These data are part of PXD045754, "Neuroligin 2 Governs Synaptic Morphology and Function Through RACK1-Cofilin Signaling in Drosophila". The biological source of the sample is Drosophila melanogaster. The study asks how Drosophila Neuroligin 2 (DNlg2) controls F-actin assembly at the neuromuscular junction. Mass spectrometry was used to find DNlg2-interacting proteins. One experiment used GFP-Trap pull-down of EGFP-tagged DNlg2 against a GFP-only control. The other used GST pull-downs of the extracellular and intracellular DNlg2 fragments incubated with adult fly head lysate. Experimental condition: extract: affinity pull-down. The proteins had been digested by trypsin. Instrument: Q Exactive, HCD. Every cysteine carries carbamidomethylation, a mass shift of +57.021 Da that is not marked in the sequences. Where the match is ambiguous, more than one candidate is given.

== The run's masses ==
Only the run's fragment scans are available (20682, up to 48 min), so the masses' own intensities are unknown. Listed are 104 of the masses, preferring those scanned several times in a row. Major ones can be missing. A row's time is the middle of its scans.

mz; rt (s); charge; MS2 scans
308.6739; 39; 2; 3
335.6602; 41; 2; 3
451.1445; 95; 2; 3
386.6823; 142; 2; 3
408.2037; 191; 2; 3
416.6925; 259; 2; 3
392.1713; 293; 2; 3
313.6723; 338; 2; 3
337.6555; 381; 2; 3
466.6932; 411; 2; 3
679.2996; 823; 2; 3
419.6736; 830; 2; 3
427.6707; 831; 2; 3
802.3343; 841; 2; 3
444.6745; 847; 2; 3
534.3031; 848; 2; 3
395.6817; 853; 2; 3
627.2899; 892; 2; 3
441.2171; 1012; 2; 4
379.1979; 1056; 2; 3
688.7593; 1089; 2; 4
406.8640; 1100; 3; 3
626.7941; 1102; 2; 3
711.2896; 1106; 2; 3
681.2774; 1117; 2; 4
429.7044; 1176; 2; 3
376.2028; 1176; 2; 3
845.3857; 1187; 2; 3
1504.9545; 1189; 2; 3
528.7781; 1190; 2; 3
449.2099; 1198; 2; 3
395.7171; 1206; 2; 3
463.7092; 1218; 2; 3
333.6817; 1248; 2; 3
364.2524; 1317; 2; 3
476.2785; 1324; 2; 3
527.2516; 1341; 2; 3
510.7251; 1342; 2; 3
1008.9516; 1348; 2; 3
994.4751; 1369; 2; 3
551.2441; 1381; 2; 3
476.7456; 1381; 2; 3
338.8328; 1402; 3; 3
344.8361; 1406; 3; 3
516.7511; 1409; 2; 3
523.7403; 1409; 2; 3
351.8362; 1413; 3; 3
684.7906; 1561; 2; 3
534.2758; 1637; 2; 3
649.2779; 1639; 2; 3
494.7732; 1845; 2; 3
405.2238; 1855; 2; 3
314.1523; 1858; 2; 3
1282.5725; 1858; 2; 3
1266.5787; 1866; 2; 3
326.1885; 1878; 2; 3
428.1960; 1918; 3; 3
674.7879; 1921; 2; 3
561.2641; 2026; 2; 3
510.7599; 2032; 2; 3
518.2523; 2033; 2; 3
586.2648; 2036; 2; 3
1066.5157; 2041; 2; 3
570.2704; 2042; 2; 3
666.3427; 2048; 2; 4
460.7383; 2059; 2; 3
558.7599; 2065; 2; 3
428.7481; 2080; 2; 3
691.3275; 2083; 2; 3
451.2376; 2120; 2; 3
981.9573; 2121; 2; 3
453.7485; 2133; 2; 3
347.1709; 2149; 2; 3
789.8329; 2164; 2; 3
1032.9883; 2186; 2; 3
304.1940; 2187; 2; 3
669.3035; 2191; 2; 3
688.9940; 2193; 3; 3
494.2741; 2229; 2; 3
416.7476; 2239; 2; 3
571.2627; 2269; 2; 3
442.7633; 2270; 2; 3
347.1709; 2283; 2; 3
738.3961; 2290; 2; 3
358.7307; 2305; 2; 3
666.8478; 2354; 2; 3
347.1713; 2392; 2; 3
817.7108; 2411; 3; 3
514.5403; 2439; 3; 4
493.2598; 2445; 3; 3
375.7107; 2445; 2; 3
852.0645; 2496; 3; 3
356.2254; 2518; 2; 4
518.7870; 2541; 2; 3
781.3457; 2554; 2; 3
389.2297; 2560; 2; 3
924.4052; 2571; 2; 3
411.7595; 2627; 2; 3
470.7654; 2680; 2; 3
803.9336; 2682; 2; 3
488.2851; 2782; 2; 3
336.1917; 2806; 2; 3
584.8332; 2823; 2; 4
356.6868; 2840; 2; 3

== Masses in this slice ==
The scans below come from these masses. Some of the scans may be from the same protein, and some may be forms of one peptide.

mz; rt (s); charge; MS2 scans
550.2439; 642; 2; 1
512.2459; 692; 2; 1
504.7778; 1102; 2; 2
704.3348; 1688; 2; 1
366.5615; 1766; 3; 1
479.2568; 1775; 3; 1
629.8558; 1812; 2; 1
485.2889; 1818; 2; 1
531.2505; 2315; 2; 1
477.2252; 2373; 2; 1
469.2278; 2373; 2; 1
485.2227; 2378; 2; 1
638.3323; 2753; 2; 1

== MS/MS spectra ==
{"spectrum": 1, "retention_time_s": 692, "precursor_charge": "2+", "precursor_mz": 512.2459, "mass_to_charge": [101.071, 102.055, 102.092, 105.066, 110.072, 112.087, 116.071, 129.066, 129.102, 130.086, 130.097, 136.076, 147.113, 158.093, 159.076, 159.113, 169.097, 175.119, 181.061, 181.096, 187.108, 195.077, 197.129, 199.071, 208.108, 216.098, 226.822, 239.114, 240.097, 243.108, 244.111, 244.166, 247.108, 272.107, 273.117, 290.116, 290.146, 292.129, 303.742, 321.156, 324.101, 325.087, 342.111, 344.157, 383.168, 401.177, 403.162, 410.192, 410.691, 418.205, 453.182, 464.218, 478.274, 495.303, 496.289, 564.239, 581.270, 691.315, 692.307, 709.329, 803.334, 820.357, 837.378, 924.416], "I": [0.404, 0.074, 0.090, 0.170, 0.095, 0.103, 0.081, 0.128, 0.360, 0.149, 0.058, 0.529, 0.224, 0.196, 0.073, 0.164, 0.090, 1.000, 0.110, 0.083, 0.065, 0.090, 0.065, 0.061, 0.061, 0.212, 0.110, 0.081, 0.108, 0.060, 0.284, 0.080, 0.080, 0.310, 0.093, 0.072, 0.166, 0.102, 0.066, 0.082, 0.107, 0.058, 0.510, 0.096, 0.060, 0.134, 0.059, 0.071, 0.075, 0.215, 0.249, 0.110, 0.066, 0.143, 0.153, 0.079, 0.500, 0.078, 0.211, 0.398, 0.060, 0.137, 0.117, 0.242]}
Best hit: VSQQYQDR (0.99)
Marked peaks: y1 at 175.119 | Y immonium at 136.076 | y4 at 581.270 | Q immonium at 101.071 | y5 at 709.329 | y7 at 924.416 | y3 at 418.205 | SQ internal at 216.098 | y5-NH3 at 692.307 | y1-NH3 at 158.093 | y2 at 290.146 | a2 at 159.113 | y6-NH3 at 820.357 | y3-NH3 at 401.177 | y6 at 837.378 | R-NH3 immonium at 112.087 | QY internal at 292.129 | SQQ internal at 344.157 | y2-NH3 at 273.117 | b2-H2O at 169.097 | y4-NH3 at 564.239 | y5-H2O at 691.315 | y6-H2O++ at 410.192 | b2 at 187.108

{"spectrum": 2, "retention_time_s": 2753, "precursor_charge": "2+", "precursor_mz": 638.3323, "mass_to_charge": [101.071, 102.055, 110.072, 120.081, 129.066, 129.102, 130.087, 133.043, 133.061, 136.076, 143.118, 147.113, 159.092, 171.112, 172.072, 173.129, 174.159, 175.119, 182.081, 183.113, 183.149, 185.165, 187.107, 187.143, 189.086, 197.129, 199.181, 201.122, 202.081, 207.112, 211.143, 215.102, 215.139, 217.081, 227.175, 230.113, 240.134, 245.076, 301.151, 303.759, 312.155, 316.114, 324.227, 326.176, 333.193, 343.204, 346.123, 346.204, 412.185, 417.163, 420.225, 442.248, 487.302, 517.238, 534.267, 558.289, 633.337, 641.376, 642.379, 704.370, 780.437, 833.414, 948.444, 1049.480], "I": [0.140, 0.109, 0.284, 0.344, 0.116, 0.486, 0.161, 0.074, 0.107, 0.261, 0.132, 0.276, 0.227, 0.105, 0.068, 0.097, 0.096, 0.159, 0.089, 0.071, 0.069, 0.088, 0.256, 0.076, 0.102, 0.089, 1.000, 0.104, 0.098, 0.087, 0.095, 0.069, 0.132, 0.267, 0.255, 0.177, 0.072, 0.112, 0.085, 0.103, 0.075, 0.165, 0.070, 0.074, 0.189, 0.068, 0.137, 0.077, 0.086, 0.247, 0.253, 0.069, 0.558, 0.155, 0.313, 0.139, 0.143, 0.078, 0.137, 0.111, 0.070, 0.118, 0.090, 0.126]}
Best hit: ILTDEAVNSWK (0.99)
Marked peaks: a2 at 199.181 | y1-H2O at 129.102 | y4 at 534.267 | y1 at 147.113 | b2 at 227.175 | y3 at 420.225 | TDEA internal at 417.163 | W immonium at 159.092 | y2 at 333.193 | DEA internal at 316.114 | y1-NH3 at 130.087 | y4-NH3 at 517.238 | y5 at 633.337 | TDE internal at 346.123 | y7 at 833.414 | y6 at 704.370 | E immonium at 102.055 | y8 at 948.444 | VNS internal at 301.151

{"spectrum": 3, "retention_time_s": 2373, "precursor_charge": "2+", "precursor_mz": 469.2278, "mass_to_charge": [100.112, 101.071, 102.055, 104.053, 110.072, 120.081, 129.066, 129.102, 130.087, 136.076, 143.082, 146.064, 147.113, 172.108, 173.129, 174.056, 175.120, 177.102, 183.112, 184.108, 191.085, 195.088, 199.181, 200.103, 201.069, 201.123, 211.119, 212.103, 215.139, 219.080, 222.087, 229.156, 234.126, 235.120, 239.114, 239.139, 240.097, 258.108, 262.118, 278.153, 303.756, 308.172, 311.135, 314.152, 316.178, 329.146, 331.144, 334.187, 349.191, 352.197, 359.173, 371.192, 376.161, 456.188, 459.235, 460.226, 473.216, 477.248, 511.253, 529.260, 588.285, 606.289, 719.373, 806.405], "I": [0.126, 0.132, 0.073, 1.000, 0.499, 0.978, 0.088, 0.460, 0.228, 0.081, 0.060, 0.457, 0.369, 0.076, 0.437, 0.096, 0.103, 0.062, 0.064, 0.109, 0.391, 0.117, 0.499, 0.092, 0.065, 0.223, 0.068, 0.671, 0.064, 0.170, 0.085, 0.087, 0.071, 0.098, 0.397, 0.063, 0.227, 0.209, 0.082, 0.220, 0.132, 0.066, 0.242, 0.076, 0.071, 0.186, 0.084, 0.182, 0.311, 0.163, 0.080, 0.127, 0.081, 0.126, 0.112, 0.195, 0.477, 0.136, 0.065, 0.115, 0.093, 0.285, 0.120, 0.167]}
Best hit: MSIEQAMK (0.99)
Marked peaks: M immonium at 104.053 | y1-H2O at 129.102 | a2 at 191.085 | y1 at 147.113 | y3 at 349.191 | y5 at 606.289 | EQA-H2O internal at 311.135 | y1-NH3 at 130.087 | y2 at 278.153 | prec-H2O++ at 460.226 | EQA internal at 329.146 | b2 at 219.080 | y7 at 806.405 | y4 at 477.248 | Q immonium at 101.071 | IEQ internal at 371.192 | y6 at 719.373 | y4-H2O at 459.235 | y5-H2O at 588.285 | QAM internal at 331.144 | b3-H2O at 314.152 | E immonium at 102.055 | b2-H2O at 201.069

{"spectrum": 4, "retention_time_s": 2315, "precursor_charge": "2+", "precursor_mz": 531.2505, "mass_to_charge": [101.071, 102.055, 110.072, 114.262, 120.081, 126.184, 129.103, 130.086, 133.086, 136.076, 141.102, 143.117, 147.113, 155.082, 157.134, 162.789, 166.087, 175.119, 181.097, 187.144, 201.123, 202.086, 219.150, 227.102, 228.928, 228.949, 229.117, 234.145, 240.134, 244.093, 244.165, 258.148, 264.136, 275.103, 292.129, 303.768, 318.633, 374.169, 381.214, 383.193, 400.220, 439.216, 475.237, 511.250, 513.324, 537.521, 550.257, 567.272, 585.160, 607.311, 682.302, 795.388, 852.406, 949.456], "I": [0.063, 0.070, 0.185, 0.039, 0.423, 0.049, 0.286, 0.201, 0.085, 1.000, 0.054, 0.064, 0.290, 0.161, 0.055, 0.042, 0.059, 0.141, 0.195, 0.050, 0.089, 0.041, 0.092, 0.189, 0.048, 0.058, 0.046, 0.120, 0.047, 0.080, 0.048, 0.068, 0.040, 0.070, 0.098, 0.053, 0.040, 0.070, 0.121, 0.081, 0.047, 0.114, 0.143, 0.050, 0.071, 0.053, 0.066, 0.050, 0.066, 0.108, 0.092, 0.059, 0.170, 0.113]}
Best hit: YQYPEFSK (0.75)
Marked peaks: Y immonium at 136.076 | F immonium at 120.081 | y1 at 147.113 | y1-H2O at 129.103 | y1-NH3 at 130.086 | y3 at 381.214 | y2 at 234.145 | y5 at 607.311 | b2 at 292.129 | PEF internal at 374.169 | E immonium at 102.055 | b2-NH3 at 275.103 | Q immonium at 101.071 | a2 at 264.136

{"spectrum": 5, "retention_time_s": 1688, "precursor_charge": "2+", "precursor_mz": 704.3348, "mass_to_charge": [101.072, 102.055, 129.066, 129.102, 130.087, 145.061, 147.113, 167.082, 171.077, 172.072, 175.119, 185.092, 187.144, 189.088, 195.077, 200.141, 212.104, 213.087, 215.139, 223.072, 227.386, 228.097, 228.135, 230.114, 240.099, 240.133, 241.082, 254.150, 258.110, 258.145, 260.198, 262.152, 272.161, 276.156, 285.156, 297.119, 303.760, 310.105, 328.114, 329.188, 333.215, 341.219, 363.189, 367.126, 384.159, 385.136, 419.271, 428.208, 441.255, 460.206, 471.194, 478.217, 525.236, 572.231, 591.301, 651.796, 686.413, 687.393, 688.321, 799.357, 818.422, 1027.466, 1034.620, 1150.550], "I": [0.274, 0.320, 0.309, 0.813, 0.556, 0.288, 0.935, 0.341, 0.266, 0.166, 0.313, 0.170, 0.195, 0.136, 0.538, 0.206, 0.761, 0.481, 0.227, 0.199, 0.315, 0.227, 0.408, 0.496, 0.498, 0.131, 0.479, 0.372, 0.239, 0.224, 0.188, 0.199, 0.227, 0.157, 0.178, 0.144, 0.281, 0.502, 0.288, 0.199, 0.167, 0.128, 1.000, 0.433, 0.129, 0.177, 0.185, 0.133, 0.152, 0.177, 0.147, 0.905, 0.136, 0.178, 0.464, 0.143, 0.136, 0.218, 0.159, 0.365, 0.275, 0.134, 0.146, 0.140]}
Best hit: QESGSTLNIDSEK (0.99)
Marked peaks: y3 at 363.189 | y1 at 147.113 | y4 at 478.217 | y1-H2O at 129.102 | y1-NH3 at 130.087 | b2-H2O at 240.099 | a2 at 230.114 | b2-NH3 at 241.082 | y5 at 591.301 | LN internal at 228.135 | b8-H2O at 799.357 | E immonium at 102.055 | b3-NH3 at 328.114 | SG internal at 145.061 | y7 at 818.422 | a1 at 101.072 | ST-H2O internal at 171.077 | b2 at 258.110 | TL internal at 215.139 | y2-H2O at 258.145 | LN-CO internal at 200.141 | TL-CO internal at 187.144 | b6-H2O at 572.231 | b4-NH3 at 385.136 | y4-H2O at 460.206 | y6-NH3 at 688.321 | y2 at 276.156 | y11 at 1150.550 | ST internal at 189.088 | b10-H2O at 1027.466 | LNI internal at 341.219

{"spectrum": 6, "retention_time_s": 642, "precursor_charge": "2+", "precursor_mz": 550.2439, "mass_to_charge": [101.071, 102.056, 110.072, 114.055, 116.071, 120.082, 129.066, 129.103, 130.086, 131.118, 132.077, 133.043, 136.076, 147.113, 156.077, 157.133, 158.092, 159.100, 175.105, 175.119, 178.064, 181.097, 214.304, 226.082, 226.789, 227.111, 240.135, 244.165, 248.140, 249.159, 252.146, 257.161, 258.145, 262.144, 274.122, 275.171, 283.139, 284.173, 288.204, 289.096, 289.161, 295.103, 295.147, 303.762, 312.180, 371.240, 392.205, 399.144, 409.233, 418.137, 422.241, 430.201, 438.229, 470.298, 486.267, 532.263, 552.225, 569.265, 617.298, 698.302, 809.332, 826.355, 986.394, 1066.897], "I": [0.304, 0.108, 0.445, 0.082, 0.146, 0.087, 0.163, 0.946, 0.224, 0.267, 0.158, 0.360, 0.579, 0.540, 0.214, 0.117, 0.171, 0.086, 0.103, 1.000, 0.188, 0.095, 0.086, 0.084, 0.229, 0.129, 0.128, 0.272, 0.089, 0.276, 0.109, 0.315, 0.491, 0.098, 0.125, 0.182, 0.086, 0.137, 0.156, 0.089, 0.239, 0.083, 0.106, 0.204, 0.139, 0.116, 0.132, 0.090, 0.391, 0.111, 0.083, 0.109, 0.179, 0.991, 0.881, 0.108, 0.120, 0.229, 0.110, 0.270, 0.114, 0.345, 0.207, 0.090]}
Best hit: ICQECPHR (0.99)
Marked peaks: y1 at 175.119 | H immonium at 110.072 | y3 at 409.233 | C(cam) immonium at 133.043 | y6 at 826.355 | Q immonium at 101.071 | y5 at 698.302 | y4 at 569.265 | y7 at 986.394 | y1-NH3 at 158.092 | y2 at 312.180 | y3-NH3 at 392.205 | b2 at 274.122 | y4-NH3 at 552.225 | y6-NH3 at 809.332 | CQE internal at 418.137 | E immonium at 102.056 | y2-NH3 at 295.147

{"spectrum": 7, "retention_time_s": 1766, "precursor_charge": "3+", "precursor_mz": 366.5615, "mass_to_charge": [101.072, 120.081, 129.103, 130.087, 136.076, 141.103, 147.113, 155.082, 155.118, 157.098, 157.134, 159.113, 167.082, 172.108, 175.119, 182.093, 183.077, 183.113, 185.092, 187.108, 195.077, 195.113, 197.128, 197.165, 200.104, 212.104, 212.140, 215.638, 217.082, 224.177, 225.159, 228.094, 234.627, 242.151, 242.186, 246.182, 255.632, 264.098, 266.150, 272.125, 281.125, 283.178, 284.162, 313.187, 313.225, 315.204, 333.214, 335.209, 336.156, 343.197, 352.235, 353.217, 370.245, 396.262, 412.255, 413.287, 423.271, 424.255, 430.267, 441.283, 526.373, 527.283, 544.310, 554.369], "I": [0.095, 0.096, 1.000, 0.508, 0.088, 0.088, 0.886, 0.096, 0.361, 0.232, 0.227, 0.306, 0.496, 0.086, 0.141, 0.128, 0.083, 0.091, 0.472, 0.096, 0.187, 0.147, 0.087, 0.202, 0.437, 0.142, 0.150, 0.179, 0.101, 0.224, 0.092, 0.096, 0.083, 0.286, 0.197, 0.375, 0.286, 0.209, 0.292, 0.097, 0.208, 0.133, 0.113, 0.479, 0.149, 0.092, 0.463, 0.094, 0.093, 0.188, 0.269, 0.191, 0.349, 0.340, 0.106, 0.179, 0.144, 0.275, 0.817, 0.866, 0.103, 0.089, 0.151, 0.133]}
Best hit: KLQAINPSVK (0.99)
Marked peaks: y1-H2O at 129.103 | y1 at 147.113 | b4 at 441.283 | y4 at 430.267 | y1-NH3 at 130.087 | PS-H2O internal at 167.082 | LQA internal at 313.187 | PS internal at 185.092 | y3 at 333.214 | QA internal at 200.104 | y2 at 246.182 | b3 at 370.245 | SV-CO internal at 159.113 | PSV-H2O internal at 266.150 | LQ internal at 242.151 | b4-NH3 at 424.255 | b3-H2O at 352.235 | PS-CO internal at 157.098 | b2-H2O at 224.177 | b2 at 242.186 | b3-NH3 at 353.217 | y4++ at 215.638 | a4 at 413.287 | y5 at 544.310 | b4-H2O++ at 212.140 | b4-H2O at 423.271 | NP internal at 212.104 | b5 at 554.369 | PSV internal at 284.162 | y4-H2O at 412.255 | a5 at 526.373 | SV internal at 187.108 | Q immonium at 101.072 | y3-H2O at 315.204 | b2-NH3 at 225.159 | y5-NH3 at 527.283 | QA-CO internal at 172.108

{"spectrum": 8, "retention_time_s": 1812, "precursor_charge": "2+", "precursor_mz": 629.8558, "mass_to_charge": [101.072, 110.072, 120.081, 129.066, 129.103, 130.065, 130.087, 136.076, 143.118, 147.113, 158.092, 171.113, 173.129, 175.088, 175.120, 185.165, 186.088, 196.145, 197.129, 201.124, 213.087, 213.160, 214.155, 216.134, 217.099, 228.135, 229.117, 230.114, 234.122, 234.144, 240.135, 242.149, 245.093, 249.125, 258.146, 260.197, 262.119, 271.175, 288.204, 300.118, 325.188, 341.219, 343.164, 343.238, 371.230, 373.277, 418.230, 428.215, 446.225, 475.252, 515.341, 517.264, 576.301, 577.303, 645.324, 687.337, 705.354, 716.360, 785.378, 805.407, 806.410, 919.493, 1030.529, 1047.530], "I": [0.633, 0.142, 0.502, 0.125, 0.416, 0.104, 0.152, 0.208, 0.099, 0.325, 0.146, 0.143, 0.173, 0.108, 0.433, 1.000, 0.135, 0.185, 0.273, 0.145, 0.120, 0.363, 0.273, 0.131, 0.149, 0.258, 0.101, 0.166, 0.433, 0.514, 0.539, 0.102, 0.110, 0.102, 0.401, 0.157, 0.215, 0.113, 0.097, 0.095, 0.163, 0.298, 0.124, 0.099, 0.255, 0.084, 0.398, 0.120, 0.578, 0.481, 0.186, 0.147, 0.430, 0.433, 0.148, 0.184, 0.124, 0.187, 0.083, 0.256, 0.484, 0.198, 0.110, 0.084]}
Best hit: LVQITQTGPSSK (0.99)
Marked peaks: a2 at 185.165 | Q immonium at 101.072 | y2 at 234.144 | y5 at 475.252 | y6 at 576.301 | y1-H2O at 129.103 | y4 at 418.230 | b2 at 213.160 | y1 at 147.113 | b3 at 341.219 | y8 at 805.407 | y7-NH3 at 687.337 | y1-NH3 at 130.087 | y2-H2O at 216.134 | TGPS internal at 343.164

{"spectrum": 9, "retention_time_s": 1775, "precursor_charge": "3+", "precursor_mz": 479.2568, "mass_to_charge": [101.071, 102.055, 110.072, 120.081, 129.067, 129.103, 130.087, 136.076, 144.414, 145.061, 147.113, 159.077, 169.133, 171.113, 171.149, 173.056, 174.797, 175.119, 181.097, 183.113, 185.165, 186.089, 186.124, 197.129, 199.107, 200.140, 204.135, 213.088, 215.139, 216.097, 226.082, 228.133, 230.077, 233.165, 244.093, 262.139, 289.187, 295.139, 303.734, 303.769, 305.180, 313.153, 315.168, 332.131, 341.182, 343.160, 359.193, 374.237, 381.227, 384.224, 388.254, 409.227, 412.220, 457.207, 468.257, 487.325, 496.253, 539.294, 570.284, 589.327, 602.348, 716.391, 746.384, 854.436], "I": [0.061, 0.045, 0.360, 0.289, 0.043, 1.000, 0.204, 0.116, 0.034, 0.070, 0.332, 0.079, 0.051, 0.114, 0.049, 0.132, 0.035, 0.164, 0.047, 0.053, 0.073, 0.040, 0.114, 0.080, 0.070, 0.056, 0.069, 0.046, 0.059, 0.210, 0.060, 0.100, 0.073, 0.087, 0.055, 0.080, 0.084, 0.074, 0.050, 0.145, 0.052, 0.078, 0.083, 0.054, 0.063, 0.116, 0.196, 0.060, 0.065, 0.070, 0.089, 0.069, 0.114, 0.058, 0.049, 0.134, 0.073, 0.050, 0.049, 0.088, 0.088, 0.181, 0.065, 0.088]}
Best hit: VPTNVASASLHPDK (0.99)
Marked peaks: y1-H2O at 129.103 | H immonium at 110.072 | y1 at 147.113 | y1-NH3 at 130.087 | y3 at 359.193 | b4 at 412.220 | y8 at 854.436 | TNV internal at 315.168 | b2 at 197.129 | y2 at 262.139 | PTN internal at 313.153 | PTN-H2O internal at 295.139 | y4 at 496.253 | a4 at 384.224 | y3-H2O at 341.182 | a2 at 169.133 | b11++ at 539.294
Probably mixed in: DGANIVVAAK/2 at m/z 479.27, with b2 at 173.056 | b3 at 244.093 | y3 at 289.187 | y4 at 388.254 | y5 at 487.325

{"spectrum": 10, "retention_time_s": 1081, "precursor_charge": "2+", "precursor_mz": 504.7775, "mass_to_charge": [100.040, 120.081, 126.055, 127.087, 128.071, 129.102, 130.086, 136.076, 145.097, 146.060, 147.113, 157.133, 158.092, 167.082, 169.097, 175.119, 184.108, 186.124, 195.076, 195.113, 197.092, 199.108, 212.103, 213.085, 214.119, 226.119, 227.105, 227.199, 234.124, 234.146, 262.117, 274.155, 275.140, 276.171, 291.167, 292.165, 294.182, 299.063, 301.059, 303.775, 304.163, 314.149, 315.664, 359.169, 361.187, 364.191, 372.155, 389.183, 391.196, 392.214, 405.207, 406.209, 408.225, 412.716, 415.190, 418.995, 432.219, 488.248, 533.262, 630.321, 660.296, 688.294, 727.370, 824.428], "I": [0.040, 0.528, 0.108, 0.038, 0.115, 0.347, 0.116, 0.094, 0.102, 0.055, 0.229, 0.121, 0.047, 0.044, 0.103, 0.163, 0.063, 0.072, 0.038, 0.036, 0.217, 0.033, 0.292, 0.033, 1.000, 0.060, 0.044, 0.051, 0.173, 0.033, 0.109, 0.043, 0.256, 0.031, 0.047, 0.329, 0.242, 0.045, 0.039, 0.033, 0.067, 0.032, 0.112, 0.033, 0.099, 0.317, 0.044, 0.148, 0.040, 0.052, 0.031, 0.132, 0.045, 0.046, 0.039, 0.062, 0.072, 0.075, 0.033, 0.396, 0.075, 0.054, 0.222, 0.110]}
Best hit: ALPPPQTER (0.99)
Marked peaks: y5 at 630.321 | PPP internal at 292.165 | y6++ at 364.191 | y6 at 727.370 | y1 at 175.119 | a2 at 157.133 | y5++ at 315.664 | y7 at 824.428 | y2 at 304.163 | y1-NH3 at 158.092 | y7++ at 412.716 | y4 at 533.262 | y3 at 405.207

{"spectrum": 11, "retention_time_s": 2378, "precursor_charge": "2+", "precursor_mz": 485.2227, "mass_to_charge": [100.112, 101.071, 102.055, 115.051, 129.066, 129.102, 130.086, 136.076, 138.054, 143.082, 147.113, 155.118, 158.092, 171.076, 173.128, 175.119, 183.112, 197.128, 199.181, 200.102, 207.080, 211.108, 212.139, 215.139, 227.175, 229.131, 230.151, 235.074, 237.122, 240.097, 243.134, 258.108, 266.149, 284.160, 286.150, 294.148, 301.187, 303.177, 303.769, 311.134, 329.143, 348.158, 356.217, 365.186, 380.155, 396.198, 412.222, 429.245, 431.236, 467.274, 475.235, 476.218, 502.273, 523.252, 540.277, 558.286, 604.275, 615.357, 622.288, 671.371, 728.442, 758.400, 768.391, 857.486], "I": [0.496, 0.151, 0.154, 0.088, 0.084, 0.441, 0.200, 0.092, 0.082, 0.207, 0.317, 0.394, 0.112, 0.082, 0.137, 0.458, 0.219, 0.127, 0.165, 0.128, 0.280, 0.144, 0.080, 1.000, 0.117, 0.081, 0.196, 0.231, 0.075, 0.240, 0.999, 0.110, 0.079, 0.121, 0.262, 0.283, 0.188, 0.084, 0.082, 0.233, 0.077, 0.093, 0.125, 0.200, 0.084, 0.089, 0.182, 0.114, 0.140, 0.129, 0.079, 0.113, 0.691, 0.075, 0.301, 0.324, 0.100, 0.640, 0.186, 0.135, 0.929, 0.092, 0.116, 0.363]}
Best hit: M[Oxidation]SIEQAM[Oxidation]K (0.90)
Marked peaks: y1-H2O at 129.102 | y5-CH4SO at 558.286 | y1 at 147.113 | y2 at 294.148 | a2 at 207.080 | b2 at 235.074 | y3 at 365.186 | y1-NH3 at 130.086 | y2-CH4SO at 230.151 | y3-CH4SO at 301.187 | y5 at 622.288 | E immonium at 102.055 | Q immonium at 101.071 | y6-CH4SO at 671.371 | b3-CH4SO at 284.160 | y4-CH4SO at 429.245 | prec-H2O++ at 476.218 | y5-H2O at 604.275 | b3 at 348.158 | y7-CH4SO at 758.400 | b2-CH4SO at 171.076 | y4-H2O at 475.235
Probably mixed in: IELLAQQR/2 at m/z 485.79, with y1 at 175.119 | b2 at 243.134 | y2 at 303.177 | b3 at 356.217 | y3 at 431.236 | y4 at 502.273 | y5 at 615.357 | y6 at 728.442 | y7 at 857.486

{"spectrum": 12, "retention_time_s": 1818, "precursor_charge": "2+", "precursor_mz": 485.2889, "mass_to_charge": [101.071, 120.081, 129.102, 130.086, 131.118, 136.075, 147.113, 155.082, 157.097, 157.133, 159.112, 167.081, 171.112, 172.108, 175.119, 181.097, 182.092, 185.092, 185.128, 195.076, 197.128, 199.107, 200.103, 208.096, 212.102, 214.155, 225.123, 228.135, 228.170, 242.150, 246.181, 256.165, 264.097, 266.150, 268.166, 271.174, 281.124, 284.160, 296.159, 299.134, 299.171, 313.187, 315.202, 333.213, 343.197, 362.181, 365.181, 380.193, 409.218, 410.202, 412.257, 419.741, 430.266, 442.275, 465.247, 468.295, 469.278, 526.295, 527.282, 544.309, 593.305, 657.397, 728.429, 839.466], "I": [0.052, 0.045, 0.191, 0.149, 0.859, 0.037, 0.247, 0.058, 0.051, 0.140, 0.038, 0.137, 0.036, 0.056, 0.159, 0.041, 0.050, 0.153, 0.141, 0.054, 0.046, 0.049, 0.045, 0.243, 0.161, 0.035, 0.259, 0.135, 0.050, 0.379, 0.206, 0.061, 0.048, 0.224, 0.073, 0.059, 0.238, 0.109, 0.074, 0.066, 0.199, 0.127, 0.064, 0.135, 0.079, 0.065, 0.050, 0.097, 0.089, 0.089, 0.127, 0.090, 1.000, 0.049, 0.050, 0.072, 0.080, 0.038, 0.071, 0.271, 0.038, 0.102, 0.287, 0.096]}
Against scan 7, this peptide measures about 128.10 Da lighter. Shared peaks include that scan's y1, y2, y3, y4 and y5. Moved by the same mass: scan 7's b3 to 242.150 (b2 here), b4 to 313.187 (b3 here).
Best hit: LQAINPSVK (0.99)
Marked peaks: y4 at 430.266 | b2 at 242.150 | y7 at 728.429 | y5 at 544.309 | b2-NH3 at 225.123 | y1 at 147.113 | NPS-H2O internal at 281.124 | PSV-H2O internal at 266.150 | y2 at 246.181 | AIN internal at 299.171 | y1-H2O at 129.102 | NP internal at 212.102 | PS internal at 185.092 | y1-NH3 at 130.086 | AI internal at 185.128 | AI-CO internal at 157.133 | PS-H2O internal at 167.081 | y3 at 333.213 | IN internal at 228.135 | y4-H2O at 412.257 | b3 at 313.187 | PSV internal at 284.160 | y6 at 657.397 | y8-NH3 at 839.466 | y8-H2O++ at 419.741 | b3-NH3 at 296.159 | y5-NH3 at 527.282 | NPS internal at 299.134 | y3-H2O at 315.202 | QA-CO internal at 172.108 | Q immonium at 101.071 | PS-CO internal at 157.097 | y2-H2O at 228.170 | QA internal at 200.103 | y5-H2O at 526.295 | a2 at 214.155

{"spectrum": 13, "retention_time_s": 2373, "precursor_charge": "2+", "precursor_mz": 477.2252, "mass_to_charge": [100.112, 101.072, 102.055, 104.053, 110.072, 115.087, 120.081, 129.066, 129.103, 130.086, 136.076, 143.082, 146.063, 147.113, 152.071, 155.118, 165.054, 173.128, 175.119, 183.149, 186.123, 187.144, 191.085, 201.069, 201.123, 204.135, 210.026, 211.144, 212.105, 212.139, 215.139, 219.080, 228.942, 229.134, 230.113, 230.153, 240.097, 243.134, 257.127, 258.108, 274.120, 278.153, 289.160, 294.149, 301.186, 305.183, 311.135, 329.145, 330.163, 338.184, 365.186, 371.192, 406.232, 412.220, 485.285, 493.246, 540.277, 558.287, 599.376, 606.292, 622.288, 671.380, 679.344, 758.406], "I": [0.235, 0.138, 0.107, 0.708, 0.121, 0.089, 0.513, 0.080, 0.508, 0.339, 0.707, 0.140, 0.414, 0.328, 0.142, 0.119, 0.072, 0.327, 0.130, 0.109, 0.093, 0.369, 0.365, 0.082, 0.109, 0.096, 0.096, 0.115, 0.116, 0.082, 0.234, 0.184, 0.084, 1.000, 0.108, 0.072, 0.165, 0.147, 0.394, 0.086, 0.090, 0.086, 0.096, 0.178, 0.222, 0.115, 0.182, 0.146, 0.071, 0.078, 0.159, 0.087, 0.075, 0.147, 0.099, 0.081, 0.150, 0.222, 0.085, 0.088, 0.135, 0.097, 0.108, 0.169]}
Against scan 11, this peptide measures about 16.00 Da lighter. The peaks in common include that scan's y1, y2, y3 and y5. Shifted by that mass: that scan's b2 to 219.080.
Best hit: MSIEQAM[Oxidation]K (0.99)
Marked peaks: M immonium at 104.053 | y1-H2O at 129.103 | a2 at 191.085 | y1-NH3 at 130.086 | y1 at 147.113 | y3-CH4SO at 301.186 | y5-CH4SO at 558.287 | b2 at 219.080 | EQA-H2O internal at 311.135 | y2 at 294.149 | y7-CH4SO at 758.406 | y3 at 365.186 | EQA internal at 329.145 | Q immonium at 101.072 | y5 at 622.288 | E immonium at 102.055 | IEQ internal at 371.192 | b2-H2O at 201.069 | y4 at 493.246

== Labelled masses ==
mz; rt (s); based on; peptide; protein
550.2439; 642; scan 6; ICQECPHR; faf
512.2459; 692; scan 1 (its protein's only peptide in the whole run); VSQQYQDR; Fs(2)Ket (rests on one peptide)
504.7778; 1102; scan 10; ALPPPQTER; l(2)efl
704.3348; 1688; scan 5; QESGSTLNIDSEK; l(2)efl
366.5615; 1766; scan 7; KLQAINPSVK; Fbp2
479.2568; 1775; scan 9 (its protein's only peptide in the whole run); VPTNVASASLHPDK; wmd (rests on one peptide)
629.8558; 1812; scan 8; LVQITQTGPSSK; l(2)efl
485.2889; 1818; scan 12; LQAINPSVK; Fbp2
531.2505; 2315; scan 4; YQYPEFSK (uncertain); faf, if the peptide is right
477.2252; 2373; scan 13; MSIEQAM[Oxidation]K; Fbp2
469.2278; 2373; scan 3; MSIEQAMK; Fbp2
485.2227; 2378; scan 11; M[Oxidation]SIEQAM[Oxidation]K; Fbp2
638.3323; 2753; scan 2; ILTDEAVNSWK; faf

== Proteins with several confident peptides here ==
- Scans 2 and 6: 2 peptides of Probable ubiquitin carboxyl-terminal hydrolase FAF (faf, P55824). These scans cover residues 171-181 and 1838-1845 of its 2778 residues. Scan 4 may belong here too.
- Scans 3, 7, 11, 12 and 13: 3 peptides of Fat body protein 2 (Fbp2, P54398). These scans cover residues 48-57 and 69-76 of its 256 residues.
- Scans 5, 8 and 10: 3 peptides of Protein lethal(2)essential for life (l(2)efl, P82147). These scans cover residues 66-78 and 155-175 of its 187 residues.